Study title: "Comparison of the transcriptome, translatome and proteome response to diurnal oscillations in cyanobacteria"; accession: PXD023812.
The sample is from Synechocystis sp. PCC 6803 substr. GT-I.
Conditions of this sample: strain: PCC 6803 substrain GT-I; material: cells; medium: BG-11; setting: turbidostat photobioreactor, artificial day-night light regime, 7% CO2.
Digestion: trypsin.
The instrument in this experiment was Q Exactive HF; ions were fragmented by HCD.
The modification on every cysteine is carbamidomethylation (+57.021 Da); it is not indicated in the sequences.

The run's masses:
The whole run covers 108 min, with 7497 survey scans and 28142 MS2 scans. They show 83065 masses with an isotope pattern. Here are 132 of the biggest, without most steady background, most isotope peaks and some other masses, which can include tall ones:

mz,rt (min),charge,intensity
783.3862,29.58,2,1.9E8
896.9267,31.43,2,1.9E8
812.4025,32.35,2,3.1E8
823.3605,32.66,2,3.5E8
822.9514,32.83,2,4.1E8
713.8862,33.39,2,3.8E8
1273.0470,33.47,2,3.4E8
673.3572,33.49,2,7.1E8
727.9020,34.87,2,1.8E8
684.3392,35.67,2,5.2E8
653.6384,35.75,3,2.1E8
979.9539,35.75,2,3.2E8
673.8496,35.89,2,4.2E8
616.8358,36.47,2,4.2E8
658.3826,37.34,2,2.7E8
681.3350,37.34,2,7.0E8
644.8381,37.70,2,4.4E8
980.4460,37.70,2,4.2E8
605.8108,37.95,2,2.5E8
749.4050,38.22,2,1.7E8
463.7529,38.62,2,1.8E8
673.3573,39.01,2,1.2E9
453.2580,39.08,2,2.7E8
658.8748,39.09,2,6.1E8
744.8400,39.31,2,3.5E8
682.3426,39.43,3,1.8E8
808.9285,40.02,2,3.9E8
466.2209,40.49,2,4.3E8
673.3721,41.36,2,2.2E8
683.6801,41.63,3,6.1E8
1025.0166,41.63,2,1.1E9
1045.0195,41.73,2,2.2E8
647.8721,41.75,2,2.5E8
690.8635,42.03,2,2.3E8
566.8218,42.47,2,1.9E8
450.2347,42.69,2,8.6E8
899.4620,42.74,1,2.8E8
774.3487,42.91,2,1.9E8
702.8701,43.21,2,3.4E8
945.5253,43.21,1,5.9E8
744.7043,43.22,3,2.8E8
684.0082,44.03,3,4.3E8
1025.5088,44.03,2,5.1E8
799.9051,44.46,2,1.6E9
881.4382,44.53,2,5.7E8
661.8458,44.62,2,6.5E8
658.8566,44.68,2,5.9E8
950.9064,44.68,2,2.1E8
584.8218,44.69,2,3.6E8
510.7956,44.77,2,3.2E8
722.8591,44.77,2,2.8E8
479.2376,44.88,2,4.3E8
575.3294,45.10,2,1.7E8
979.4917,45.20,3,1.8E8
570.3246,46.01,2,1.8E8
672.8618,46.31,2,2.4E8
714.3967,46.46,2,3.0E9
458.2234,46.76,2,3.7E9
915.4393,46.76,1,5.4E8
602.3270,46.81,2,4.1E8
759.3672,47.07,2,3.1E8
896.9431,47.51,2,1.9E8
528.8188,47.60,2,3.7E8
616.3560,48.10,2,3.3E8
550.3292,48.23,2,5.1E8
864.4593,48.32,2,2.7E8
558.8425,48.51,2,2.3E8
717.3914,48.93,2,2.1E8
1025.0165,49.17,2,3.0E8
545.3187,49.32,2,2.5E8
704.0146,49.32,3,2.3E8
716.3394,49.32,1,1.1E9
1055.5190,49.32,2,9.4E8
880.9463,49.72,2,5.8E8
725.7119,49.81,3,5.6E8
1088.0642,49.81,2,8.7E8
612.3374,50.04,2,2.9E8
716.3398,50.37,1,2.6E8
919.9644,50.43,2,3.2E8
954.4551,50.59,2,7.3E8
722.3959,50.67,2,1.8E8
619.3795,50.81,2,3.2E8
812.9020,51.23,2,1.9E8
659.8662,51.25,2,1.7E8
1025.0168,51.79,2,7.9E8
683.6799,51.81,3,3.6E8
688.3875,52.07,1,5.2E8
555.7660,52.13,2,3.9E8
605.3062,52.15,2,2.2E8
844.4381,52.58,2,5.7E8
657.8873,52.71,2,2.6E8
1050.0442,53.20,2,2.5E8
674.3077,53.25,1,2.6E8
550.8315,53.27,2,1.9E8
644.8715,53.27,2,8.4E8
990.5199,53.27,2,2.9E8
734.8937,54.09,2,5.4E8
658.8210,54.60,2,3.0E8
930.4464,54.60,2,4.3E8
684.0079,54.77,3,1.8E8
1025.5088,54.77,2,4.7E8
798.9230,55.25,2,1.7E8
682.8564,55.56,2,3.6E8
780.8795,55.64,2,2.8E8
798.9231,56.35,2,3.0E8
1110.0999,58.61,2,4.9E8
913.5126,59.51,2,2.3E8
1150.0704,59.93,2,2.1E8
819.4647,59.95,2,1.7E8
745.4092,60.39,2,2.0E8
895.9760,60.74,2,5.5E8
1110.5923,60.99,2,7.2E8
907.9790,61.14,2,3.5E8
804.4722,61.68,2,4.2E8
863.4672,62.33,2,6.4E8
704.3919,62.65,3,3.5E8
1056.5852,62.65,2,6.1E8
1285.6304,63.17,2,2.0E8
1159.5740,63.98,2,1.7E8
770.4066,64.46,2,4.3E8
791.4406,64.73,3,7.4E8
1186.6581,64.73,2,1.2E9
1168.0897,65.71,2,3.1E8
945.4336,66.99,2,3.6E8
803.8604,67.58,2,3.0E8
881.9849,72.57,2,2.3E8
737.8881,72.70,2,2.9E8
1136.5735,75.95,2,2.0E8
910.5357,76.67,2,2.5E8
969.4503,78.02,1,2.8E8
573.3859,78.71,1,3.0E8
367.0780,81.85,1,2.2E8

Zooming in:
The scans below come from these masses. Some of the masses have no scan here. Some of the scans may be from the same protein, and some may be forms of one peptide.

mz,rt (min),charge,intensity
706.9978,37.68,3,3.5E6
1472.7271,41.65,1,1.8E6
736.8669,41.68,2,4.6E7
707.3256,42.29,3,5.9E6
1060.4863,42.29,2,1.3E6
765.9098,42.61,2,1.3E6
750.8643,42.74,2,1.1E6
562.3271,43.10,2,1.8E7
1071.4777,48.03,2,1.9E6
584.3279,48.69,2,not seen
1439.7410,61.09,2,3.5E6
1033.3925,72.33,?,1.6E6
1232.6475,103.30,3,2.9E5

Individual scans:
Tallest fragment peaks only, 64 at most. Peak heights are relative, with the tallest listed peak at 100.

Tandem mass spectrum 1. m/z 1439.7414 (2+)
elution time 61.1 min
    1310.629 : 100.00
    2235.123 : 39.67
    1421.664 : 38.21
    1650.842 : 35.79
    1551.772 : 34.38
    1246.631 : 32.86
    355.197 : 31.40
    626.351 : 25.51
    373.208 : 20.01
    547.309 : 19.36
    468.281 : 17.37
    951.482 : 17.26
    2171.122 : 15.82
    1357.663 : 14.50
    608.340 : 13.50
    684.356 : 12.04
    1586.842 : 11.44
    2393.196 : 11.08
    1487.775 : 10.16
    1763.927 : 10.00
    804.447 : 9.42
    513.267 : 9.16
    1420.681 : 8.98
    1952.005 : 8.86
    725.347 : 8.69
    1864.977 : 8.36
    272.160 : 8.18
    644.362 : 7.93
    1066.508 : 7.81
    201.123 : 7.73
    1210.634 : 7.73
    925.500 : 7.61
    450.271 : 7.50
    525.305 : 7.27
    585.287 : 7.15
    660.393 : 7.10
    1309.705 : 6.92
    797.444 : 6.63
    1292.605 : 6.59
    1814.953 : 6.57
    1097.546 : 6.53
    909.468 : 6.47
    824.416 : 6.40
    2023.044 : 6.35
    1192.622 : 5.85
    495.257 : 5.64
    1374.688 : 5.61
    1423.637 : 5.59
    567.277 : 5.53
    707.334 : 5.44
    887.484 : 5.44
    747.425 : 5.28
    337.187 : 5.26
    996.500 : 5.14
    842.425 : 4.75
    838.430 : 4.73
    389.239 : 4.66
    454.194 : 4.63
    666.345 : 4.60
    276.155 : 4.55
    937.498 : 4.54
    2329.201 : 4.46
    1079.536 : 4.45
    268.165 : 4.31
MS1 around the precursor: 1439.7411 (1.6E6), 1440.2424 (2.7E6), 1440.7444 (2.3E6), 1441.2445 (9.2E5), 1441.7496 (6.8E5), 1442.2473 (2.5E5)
ID: SLATIGTPDASTIVIQPFDM(ox)GSIGTIEK
Est. probability: 99%
Close rivals: none found
From: Ribosome-recycling factor (frr, P74456)
Marked peaks: {"b2": 201.123, "b3": 272.160, "y2": 276.155, "b4-H2O": 355.197, "b4": 373.208, "y3": 389.239, "b5-H2O": 468.281, "b6-H2O": 525.305, "y5": 547.309, "internal PDASTI": 585.287, "b7-H2O": 626.351, "b7": 644.362, "y6": 660.393, "y7": 747.425, "y8": 804.447, "b9-H2O": 838.430, "y9-CH4SO": 887.484, "b10-H2O": 909.468, "y9": 951.482, "b11-H2O": 996.500, "y10": 1066.508, "b12-H2O": 1097.546, "b13-H2O": 1210.634, "y12-CH4SO": 1246.631, "b14-H2O": 1309.705, "y12": 1310.629, "y13-CH4SO": 1374.688, "y13-H2O": 1420.681, "y13-NH3": 1421.664, "y14-CH4SO": 1487.775, "y14": 1551.772, "y15-CH4SO": 1586.842, "y15": 1650.842, "y16": 1763.927, "y17": 1864.977, "y18": 1952.005, "y19": 2023.044, "y21-CH4SO": 2171.122, "y21": 2235.123, "y23-CH4SO": 2329.201, "y23": 2393.196}

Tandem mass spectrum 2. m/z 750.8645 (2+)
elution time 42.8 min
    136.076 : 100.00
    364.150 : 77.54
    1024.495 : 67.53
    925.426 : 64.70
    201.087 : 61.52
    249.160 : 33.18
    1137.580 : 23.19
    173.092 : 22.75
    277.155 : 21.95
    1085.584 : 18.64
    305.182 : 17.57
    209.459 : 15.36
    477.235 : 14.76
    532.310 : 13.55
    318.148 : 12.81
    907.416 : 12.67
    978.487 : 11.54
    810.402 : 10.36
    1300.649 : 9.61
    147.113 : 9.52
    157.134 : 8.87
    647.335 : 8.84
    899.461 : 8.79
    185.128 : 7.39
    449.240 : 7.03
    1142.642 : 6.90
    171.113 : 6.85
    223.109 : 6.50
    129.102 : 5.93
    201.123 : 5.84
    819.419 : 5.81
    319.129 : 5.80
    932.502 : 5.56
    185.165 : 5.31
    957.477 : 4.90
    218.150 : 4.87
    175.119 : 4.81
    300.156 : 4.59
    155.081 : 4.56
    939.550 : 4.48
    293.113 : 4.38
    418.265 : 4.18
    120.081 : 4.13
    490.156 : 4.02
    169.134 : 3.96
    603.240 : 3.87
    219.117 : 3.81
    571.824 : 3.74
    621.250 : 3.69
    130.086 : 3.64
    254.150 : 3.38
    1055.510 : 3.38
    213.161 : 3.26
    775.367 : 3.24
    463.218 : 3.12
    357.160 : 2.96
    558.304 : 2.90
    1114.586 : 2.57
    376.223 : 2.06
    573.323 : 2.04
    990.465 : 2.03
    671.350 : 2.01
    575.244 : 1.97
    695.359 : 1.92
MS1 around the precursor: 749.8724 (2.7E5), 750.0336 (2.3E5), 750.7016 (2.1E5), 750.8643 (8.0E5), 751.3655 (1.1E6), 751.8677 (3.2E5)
ID: AEYLVS(fo)YDNLSAK
Est. probability: 90%
Close rivals: none found
From: Phycobilisome 32.1 kDa linker polypeptide, phycocyanin-associated, rod 2 (cpcC2, P73204)
Marked peaks: {"y1-H2O": 129.102, "y1-NH3": 130.086, "Imm-Y": 136.076, "y1": 147.113, "a2": 173.092, "internal LV-CO": 185.165, "b2": 201.087, "y2-NH3": 201.123, "internal LV": 213.161, "y2": 218.150, "internal YL-CO": 249.160, "internal YL": 277.155, "internal EY": 293.113, "y3": 305.182, "b3": 364.150, "internal YLV": 376.223, "y4": 418.265, "a4": 449.240, "y8^2+": 463.218, "b4": 477.235, "y5": 532.310, "y6": 647.335, "y7": 810.402, "y8-H2O": 907.416, "y8": 925.426, "y9": 1024.495, "y10": 1137.580, "y11": 1300.649}

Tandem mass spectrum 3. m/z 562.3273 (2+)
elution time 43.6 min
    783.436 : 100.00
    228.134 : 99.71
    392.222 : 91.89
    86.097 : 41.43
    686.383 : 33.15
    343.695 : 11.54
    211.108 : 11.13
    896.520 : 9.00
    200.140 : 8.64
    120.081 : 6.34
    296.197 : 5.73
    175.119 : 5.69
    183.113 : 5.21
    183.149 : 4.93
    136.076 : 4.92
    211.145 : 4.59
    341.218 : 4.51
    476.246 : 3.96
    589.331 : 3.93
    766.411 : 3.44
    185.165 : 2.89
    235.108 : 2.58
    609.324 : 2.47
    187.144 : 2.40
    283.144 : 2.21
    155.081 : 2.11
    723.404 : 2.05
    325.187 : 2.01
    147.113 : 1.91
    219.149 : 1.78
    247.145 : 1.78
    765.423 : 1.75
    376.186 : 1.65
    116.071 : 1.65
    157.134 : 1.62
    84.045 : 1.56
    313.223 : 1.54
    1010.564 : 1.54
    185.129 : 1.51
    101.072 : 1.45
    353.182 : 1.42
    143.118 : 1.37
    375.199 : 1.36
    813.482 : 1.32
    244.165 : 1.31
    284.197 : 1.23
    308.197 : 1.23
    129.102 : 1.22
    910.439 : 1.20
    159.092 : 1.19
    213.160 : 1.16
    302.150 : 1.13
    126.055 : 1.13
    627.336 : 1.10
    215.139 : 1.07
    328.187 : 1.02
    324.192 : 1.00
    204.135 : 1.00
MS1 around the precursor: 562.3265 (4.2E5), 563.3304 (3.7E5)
ID: LNIPPLTAER
Est. probability: 99%
Close rivals: none found
From: Ribosome-recycling factor (frr, P74456)
Marked peaks: {"Imm-E-H2O": 84.045, "Imm-L/I": 86.097, "y1": 175.119, "internal IP-CO": 183.149, "internal LT-CO": 187.144, "a2": 200.140, "b2-NH3": 211.108, "internal IP": 211.145, "internal LT": 215.139, "b2": 228.134, "internal IPP": 308.197, "a3": 313.223, "b3-NH3": 324.192, "internal NIP": 325.187, "b3": 341.218, "y6^2+": 343.695, "y3": 375.199, "y7^2+": 392.222, "y4": 476.246, "y5": 589.331, "internal PPLTAE": 609.324, "y6": 686.383, "y7-H2O": 765.423, "y7-NH3": 766.411, "y7": 783.436, "y8": 896.520, "y9": 1010.564}

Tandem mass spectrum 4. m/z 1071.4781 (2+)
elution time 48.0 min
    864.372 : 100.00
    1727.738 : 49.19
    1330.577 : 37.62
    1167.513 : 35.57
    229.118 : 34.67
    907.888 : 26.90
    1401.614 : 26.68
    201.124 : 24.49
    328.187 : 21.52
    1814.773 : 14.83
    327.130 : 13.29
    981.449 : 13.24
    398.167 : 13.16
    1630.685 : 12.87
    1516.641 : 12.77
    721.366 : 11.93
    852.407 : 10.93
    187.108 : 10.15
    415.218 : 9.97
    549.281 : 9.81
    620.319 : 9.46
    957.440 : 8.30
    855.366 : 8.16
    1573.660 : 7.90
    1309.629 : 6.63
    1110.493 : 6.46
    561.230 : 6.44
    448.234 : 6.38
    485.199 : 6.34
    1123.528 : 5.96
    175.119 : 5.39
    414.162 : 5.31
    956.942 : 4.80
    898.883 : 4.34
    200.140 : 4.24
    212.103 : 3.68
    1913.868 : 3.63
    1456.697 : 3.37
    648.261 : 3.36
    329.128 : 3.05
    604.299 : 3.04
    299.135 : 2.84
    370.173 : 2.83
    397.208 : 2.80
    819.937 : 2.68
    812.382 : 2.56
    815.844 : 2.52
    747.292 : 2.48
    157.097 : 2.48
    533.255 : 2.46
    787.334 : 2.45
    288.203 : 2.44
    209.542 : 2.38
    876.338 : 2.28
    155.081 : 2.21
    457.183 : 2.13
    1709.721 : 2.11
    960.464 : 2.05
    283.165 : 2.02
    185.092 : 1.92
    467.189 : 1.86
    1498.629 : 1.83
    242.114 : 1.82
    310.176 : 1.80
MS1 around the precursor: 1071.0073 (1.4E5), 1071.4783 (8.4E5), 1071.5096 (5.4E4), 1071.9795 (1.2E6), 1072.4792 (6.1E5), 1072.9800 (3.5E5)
ID: DLVSGDSRSGSCSGQGRDSSK
Est. probability: 60%
Close rivals: none found
Marked peaks: {"internal VS": 187.108, "a2": 201.124, "b2": 229.118, "b3-H2O": 310.176, "b3": 328.187, "b4-H2O": 397.208, "b4": 415.218, "y17-H2O^2+": 855.366, "y17^2+": 864.372, "y18-H2O^2+": 898.883, "y18^2+": 907.888, "y17-H2O": 1709.721, "y17": 1727.738, "y18": 1814.773}
Likely also present: NLPACQFSVYEQVAGEEAK [z=2] - y5 533.255, y9 960.464, y10 1123.528, y12 1309.629, y13 1456.697

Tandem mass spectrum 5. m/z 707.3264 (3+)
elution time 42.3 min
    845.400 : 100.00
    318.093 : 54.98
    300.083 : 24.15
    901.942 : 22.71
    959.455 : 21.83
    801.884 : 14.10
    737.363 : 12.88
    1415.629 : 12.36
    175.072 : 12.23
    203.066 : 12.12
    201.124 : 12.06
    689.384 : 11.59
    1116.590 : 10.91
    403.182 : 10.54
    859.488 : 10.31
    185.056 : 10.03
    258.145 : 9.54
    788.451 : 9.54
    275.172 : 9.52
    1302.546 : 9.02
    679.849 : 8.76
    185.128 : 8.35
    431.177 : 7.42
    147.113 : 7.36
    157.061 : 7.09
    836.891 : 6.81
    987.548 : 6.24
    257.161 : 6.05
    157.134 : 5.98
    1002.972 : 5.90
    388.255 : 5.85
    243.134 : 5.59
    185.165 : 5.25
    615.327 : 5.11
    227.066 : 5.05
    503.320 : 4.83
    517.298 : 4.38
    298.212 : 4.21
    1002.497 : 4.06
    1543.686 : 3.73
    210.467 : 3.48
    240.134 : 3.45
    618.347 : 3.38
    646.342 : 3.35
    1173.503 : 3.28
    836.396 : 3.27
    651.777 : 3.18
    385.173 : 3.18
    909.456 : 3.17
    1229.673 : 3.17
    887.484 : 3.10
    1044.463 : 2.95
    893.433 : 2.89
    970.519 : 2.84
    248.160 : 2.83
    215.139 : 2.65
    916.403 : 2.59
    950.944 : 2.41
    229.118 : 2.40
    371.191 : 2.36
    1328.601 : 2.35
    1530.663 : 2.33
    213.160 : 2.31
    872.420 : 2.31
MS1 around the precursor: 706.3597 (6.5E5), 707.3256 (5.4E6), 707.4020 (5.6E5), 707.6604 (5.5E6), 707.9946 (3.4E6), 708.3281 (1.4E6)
ID: N(deam)SDISEDEARDLQEEIQK
Est. probability: 99%
Close rivals: none found
From: Ribosome-recycling factor (frr, P74456)
Marked peaks: {"y1": 147.113, "a2": 175.072, "b2-H2O": 185.056, "internal IS": 201.124, "b2": 203.066, "internal EI-CO": 215.139, "internal DI": 229.118, "internal EI": 243.134, "y2-H2O": 257.161, "y2-NH3": 258.145, "y2": 275.172, "b3-H2O": 300.083, "b3": 318.093, "internal LQE": 371.191, "y3": 388.255, "a4": 403.182, "b4": 431.177, "y4": 517.298, "y10^2+": 615.327, "y5": 646.342, "y11^2+": 679.849, "y12^2+": 737.363, "y13^2+": 801.884, "y14-H2O^2+": 836.396, "y14-NH3^2+": 836.891, "y14^2+": 845.400, "y7": 887.484, "y15-NH3^2+": 893.433, "y15^2+": 901.942, "y16-NH3^2+": 950.944, "y16^2+": 959.455, "y17^2+": 1002.972}

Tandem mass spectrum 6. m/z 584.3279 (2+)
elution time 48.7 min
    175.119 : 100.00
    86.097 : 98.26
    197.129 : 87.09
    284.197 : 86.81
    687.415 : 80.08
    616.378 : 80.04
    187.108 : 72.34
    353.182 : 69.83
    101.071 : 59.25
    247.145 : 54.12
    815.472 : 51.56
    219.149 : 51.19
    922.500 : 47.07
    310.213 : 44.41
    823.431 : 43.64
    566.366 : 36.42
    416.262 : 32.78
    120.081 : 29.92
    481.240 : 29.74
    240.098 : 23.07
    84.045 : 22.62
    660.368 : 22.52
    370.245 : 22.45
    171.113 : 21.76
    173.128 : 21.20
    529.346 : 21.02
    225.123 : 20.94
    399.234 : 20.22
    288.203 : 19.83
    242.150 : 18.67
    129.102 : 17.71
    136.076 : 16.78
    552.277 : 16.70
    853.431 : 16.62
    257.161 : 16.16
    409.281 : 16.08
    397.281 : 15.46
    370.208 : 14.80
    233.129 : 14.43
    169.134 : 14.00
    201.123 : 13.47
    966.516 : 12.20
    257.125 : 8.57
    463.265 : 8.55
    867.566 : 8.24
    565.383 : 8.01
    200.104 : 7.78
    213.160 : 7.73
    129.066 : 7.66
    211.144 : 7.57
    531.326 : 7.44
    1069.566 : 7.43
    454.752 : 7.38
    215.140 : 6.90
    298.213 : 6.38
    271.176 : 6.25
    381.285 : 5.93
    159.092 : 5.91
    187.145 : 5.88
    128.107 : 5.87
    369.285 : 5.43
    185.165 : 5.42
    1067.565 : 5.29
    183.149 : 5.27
ID: (pyro)-QLQQASLQLR
Est. probability: 99%
Close rivals: none found
From: HlyD family of secretion proteins (hlyD, P74175)
Marked peaks: {"a1": 84.045, "Imm-L/I": 86.097, "Imm-Q": 101.071, "internal SL-CO": 173.128, "y1": 175.119, "a2": 197.129, "internal QA": 200.104, "internal SL": 201.123, "b2": 225.123, "internal LQ": 242.150, "internal QQ": 257.125, "y2-NH3": 271.176, "y2": 288.203, "b3": 353.182, "internal LQQ": 370.208, "y3-NH3": 399.234, "y3": 416.262, "y8-H2O^2+": 463.265, "b4": 481.240, "y4": 529.346, "b5": 552.277, "y5": 616.378, "y6": 687.415, "y7": 815.472}

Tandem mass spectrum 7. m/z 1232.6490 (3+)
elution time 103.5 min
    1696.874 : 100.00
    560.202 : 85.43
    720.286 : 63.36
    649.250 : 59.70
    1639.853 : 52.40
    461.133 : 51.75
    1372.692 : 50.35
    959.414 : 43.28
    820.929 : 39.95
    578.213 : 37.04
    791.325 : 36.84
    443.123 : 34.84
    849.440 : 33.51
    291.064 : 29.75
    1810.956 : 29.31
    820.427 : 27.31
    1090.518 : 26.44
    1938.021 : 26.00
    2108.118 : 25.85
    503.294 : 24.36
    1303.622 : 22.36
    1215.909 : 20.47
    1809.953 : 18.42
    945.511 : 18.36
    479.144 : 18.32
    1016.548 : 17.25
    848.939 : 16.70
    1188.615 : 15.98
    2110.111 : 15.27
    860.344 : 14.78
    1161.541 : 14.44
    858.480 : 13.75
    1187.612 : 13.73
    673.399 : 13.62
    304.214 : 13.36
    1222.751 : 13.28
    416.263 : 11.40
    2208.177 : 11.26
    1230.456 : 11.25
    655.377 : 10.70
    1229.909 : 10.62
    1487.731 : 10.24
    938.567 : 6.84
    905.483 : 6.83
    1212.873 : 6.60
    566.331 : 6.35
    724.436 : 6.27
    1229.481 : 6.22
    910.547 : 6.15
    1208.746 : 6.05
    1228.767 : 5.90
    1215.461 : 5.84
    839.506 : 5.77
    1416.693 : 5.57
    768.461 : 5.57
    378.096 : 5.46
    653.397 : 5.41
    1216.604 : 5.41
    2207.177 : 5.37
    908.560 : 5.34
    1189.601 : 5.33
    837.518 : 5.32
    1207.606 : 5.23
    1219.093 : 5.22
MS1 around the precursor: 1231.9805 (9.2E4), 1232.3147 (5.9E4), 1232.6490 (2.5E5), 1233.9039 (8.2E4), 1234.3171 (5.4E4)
ID: none found

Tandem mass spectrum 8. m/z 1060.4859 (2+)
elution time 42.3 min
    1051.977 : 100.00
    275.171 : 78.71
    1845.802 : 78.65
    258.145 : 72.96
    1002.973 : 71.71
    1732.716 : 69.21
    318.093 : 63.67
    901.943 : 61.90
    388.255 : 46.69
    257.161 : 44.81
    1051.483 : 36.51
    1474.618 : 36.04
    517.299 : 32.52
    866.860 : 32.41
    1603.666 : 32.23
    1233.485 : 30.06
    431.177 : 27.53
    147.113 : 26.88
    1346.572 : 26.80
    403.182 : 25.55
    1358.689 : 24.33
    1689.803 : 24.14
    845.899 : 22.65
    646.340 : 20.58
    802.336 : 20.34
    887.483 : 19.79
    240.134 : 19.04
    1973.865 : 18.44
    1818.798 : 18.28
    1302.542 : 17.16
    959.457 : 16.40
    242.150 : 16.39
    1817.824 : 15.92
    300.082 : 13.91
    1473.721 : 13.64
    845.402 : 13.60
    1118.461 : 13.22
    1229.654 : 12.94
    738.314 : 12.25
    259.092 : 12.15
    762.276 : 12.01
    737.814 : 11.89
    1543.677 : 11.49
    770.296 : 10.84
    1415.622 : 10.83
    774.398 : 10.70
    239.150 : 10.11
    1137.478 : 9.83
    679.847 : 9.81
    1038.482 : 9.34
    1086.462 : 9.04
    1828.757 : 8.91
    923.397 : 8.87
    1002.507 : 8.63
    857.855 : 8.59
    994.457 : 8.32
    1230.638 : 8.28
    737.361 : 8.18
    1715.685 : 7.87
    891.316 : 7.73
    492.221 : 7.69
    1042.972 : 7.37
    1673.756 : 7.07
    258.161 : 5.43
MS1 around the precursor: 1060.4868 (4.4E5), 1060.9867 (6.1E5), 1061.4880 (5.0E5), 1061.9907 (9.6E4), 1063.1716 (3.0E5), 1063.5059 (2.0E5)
The same neutral mass as scan 5, at another charge and at about the same time. The peaks in common include that scan's y5, y7, y11^2+, y12^2+, y14^2+, y15^2+, y16^2+ and y17^2+.
ID: N(deam)SDISEDEARDLQEEIQK
Est. probability: 99%
Close rivals: none found
From: Ribosome-recycling factor (frr, P74456)
Marked peaks: {"y1": 147.113, "internal LQ": 242.150, "y2-H2O": 257.161, "y2-NH3": 258.145, "internal EE": 259.092, "y2": 275.171, "b3-H2O": 300.082, "b3": 318.093, "y3": 388.255, "a4": 403.182, "b4": 431.177, "y4": 517.299, "y5": 646.340, "y11^2+": 679.847, "y12^2+": 737.361, "b13^2+": 737.814, "b13^2+ isotope": 738.314, "b7": 762.276, "y6": 774.398, "b14^2+": 802.336, "y14^2+": 845.402, "y14^2+ isotope": 845.899, "b15-H2O^2+": 857.855, "b15^2+": 866.860, "y7": 887.483, "b8": 891.316, "y15^2+": 901.943, "b16^2+": 923.397, "y16^2+": 959.457, "y17-NH3^2+": 994.457, "y8": 1002.507, "y17^2+": 1002.973, "p-H2O^2+": 1051.483, "p-NH3^2+": 1051.977, "b10": 1118.461, "y10": 1229.654, "b11": 1233.485, "b12": 1346.572, "y11": 1358.689, "y12": 1473.721, "b13": 1474.618, "b14": 1603.666, "y14": 1689.803, "b15-NH3": 1715.685, "b15": 1732.716, "b16-NH3": 1828.757, "b16": 1845.802, "b17": 1973.865}

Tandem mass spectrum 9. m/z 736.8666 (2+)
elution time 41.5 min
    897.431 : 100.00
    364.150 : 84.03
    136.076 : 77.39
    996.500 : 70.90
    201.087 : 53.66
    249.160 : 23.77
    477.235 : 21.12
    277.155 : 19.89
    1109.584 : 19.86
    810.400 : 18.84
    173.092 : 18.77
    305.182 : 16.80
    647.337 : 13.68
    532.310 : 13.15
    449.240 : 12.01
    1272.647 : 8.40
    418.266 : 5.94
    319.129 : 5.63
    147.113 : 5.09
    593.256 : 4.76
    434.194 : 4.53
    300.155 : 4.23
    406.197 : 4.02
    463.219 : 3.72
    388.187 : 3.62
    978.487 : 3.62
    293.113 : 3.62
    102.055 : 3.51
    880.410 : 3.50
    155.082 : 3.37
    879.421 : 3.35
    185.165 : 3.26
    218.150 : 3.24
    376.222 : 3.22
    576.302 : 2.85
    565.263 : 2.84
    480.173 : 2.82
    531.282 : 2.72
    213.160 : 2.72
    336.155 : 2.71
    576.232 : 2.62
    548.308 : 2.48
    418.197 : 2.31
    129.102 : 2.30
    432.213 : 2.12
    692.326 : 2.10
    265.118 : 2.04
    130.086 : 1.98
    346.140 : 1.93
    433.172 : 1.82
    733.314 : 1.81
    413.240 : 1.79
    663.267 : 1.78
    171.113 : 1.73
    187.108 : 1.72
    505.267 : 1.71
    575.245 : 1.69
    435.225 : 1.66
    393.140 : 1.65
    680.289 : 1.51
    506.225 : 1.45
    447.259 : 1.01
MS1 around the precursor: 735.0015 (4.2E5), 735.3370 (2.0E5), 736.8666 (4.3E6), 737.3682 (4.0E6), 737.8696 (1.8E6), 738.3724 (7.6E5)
Compared with scan 2, this peptide measures about 28.00 Da lighter. Shared peaks include scan 2's b4, y1, y2, y3, y4, y5, y6 and y7. Moved by the same mass: scan 2's y8 to 897.431, y9 to 996.500, y10 to 1109.584, y11 to 1272.647.
ID: AEYLVSYDNLSAK
Est. probability: 99%
Close rivals: none found
From: Phycobilisome 32.1 kDa linker polypeptide, phycocyanin-associated, rod 2 (cpcC2, P73204)
Marked peaks: {"Imm-E": 102.055, "y1-H2O": 129.102, "y1-NH3": 130.086, "Imm-Y": 136.076, "y1": 147.113, "a2": 173.092, "internal LV-CO": 185.165, "internal VS": 187.108, "b2": 201.087, "internal LV": 213.160, "y2": 218.150, "internal YL-CO": 249.160, "internal EY-CO": 265.118, "internal YL": 277.155, "internal EY": 293.113, "y3": 305.182, "a3": 336.155, "b3-H2O": 346.140, "b3": 364.150, "internal YLV": 376.222, "internal EYL-H2O": 388.187, "internal YDN": 393.140, "internal EYL": 406.197, "y4": 418.266, "a4": 449.240, "b4": 477.235, "internal SYDN": 480.173, "internal EYLV": 505.267, "internal YDNL": 506.225, "y5": 532.310, "a5": 548.308, "b5": 576.302, "y6": 647.337, "y7": 810.400, "y8-H2O": 879.421, "y8-NH3": 880.410, "y8": 897.431, "y9-H2O": 978.487, "y9": 996.500, "y10": 1109.584, "y11": 1272.647}

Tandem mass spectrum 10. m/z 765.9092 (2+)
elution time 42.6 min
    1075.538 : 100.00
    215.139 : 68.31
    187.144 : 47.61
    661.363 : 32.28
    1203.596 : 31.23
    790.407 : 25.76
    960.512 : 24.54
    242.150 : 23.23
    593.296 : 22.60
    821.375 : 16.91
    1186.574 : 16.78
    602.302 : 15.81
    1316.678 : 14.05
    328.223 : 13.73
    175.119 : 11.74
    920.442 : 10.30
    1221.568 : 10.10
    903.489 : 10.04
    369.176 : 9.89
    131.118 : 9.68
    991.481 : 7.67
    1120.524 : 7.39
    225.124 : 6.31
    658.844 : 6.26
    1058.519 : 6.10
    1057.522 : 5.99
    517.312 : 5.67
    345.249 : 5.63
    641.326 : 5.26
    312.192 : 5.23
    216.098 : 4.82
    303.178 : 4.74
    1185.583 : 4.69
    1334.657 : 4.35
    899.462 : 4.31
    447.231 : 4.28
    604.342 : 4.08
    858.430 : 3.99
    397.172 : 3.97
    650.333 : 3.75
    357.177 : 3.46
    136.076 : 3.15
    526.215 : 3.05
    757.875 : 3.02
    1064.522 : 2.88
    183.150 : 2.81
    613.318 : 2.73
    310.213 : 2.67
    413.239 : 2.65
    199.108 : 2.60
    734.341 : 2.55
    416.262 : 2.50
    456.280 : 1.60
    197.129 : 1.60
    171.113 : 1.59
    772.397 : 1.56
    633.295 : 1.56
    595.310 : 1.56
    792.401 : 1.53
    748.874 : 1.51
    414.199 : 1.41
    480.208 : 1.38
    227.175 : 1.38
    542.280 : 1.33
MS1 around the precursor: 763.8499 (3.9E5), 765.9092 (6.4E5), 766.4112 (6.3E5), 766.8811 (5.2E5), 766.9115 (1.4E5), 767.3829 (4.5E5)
ID: TLLQN(deam)GLEGSTLQR
Est. probability: 99%
Close rivals: none found
From: HlyD family of secretion proteins (hlyD, P74175)
Marked peaks: {"internal GL": 171.113, "y1": 175.119, "a2": 187.144, "b2-H2O": 197.129, "b2": 215.139, "internal LL": 227.175, "internal LQ": 242.150, "y2": 303.178, "b3-H2O": 310.213, "b3": 328.223, "internal LQN(deam)": 357.177, "internal LQN(deam)G": 414.199, "y3": 416.262, "b4": 456.280, "y4": 517.312, "y11-H2O^2+": 593.296, "y11^2+": 602.302, "y5": 604.342, "y12-NH3^2+": 650.333, "y12^2+": 658.844, "y6": 661.363, "y7-H2O": 772.397, "y7": 790.407, "y8": 903.489, "y9": 960.512, "y10-H2O": 1057.522, "y10-NH3": 1058.519, "y10": 1075.538, "y11-H2O": 1185.583, "y11-NH3": 1186.574, "y11": 1203.596, "y12": 1316.678}

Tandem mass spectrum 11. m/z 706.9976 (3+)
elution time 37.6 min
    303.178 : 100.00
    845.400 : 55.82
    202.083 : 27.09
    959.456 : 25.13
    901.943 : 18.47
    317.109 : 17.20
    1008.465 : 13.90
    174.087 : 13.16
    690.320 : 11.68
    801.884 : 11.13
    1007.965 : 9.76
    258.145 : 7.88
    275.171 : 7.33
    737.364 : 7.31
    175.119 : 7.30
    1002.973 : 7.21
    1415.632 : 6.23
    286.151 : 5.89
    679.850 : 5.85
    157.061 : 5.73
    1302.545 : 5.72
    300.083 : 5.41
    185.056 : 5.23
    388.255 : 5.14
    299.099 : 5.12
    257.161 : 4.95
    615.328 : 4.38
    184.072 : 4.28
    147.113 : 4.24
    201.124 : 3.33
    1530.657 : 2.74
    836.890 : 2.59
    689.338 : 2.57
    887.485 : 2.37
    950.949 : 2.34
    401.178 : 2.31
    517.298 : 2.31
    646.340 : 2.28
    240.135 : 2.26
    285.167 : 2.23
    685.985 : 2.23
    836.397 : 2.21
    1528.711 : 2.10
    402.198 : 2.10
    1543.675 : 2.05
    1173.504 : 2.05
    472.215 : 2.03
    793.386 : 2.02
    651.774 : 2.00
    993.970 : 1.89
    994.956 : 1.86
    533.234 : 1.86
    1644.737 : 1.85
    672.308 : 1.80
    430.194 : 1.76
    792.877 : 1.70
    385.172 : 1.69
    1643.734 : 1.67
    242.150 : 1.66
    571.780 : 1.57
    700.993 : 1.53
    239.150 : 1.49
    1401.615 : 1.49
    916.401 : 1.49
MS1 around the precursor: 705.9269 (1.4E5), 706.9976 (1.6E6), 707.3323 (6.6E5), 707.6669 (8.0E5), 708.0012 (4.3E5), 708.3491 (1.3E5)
Relative to scan 8, the neutral mass is about 0.99 Da lighter. The peaks in common include that scan's y5, y7, y11^2+, y12^2+, y14^2+, y15^2+, y16^2+ and y17^2+. Shifted by that mass: that scan's b3 to 317.109, b4 to 430.194.
ID: NSDISEDEARDLQEEIQK
Est. probability: 99%
Close rivals: none found
From: Ribosome-recycling factor (frr, P74456)
Marked peaks: {"y1": 147.113, "a2": 174.087, "b2-H2O": 184.072, "b2-NH3": 185.056, "internal IS": 201.124, "b2": 202.083, "internal LQ": 242.150, "y2-H2O": 257.161, "y2-NH3": 258.145, "y2": 275.171, "b3-H2O": 299.099, "b3-NH3": 300.083, "b3": 317.109, "y3": 388.255, "a4": 402.198, "b4": 430.194, "internal DEAR": 472.215, "y4": 517.298, "y10^2+": 615.328, "y5": 646.340, "y11^2+": 679.850, "p-H2O^3+": 700.993, "y12^2+": 737.364, "y13-H2O^2+": 792.877, "y13^2+": 801.884, "y14-H2O^2+": 836.397, "y14-NH3^2+": 836.890, "y14^2+": 845.400, "y7": 887.485, "y15^2+": 901.943, "y16-NH3^2+": 950.949, "y16^2+": 959.456, "y17-H2O^2+": 993.970, "y17^2+": 1002.973}

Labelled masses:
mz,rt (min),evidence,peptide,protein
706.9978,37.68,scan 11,NSDISEDEARDLQEEIQK,frr
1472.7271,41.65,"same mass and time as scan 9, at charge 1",AEYLVSYDNLSAK,cpcC2
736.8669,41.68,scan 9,AEYLVSYDNLSAK,cpcC2
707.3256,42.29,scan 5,N(deam)SDISEDEARDLQEEIQK,frr
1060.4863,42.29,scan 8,N(deam)SDISEDEARDLQEEIQK,frr
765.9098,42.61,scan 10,TLLQN(deam)GLEGSTLQR,hlyD
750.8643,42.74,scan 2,AEYLVS(fo)YDNLSAK,cpcC2
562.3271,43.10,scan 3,LNIPPLTAER,frr
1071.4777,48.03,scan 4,DLVSGDSRSGSCSGQGRDSSK (uncertain),-
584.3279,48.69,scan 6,(pyro)-QLQQASLQLR,hlyD
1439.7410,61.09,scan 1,SLATIGTPDASTIVIQPFDM(ox)GSIGTIEK,frr
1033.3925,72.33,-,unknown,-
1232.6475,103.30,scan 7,unknown,-

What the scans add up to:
- Scans 1, 3, 5, 8 and 11: 3 peptides of Ribosome-recycling factor (frr, P74456). These scans cover residues 50-77, 97-106 and 142-159 of its 182 residues.
- Scans 6 and 10: 2 peptides of HlyD family of secretion proteins (hlyD, P74175). These scans cover residues 161-174 and 249-258 of its 583 residues.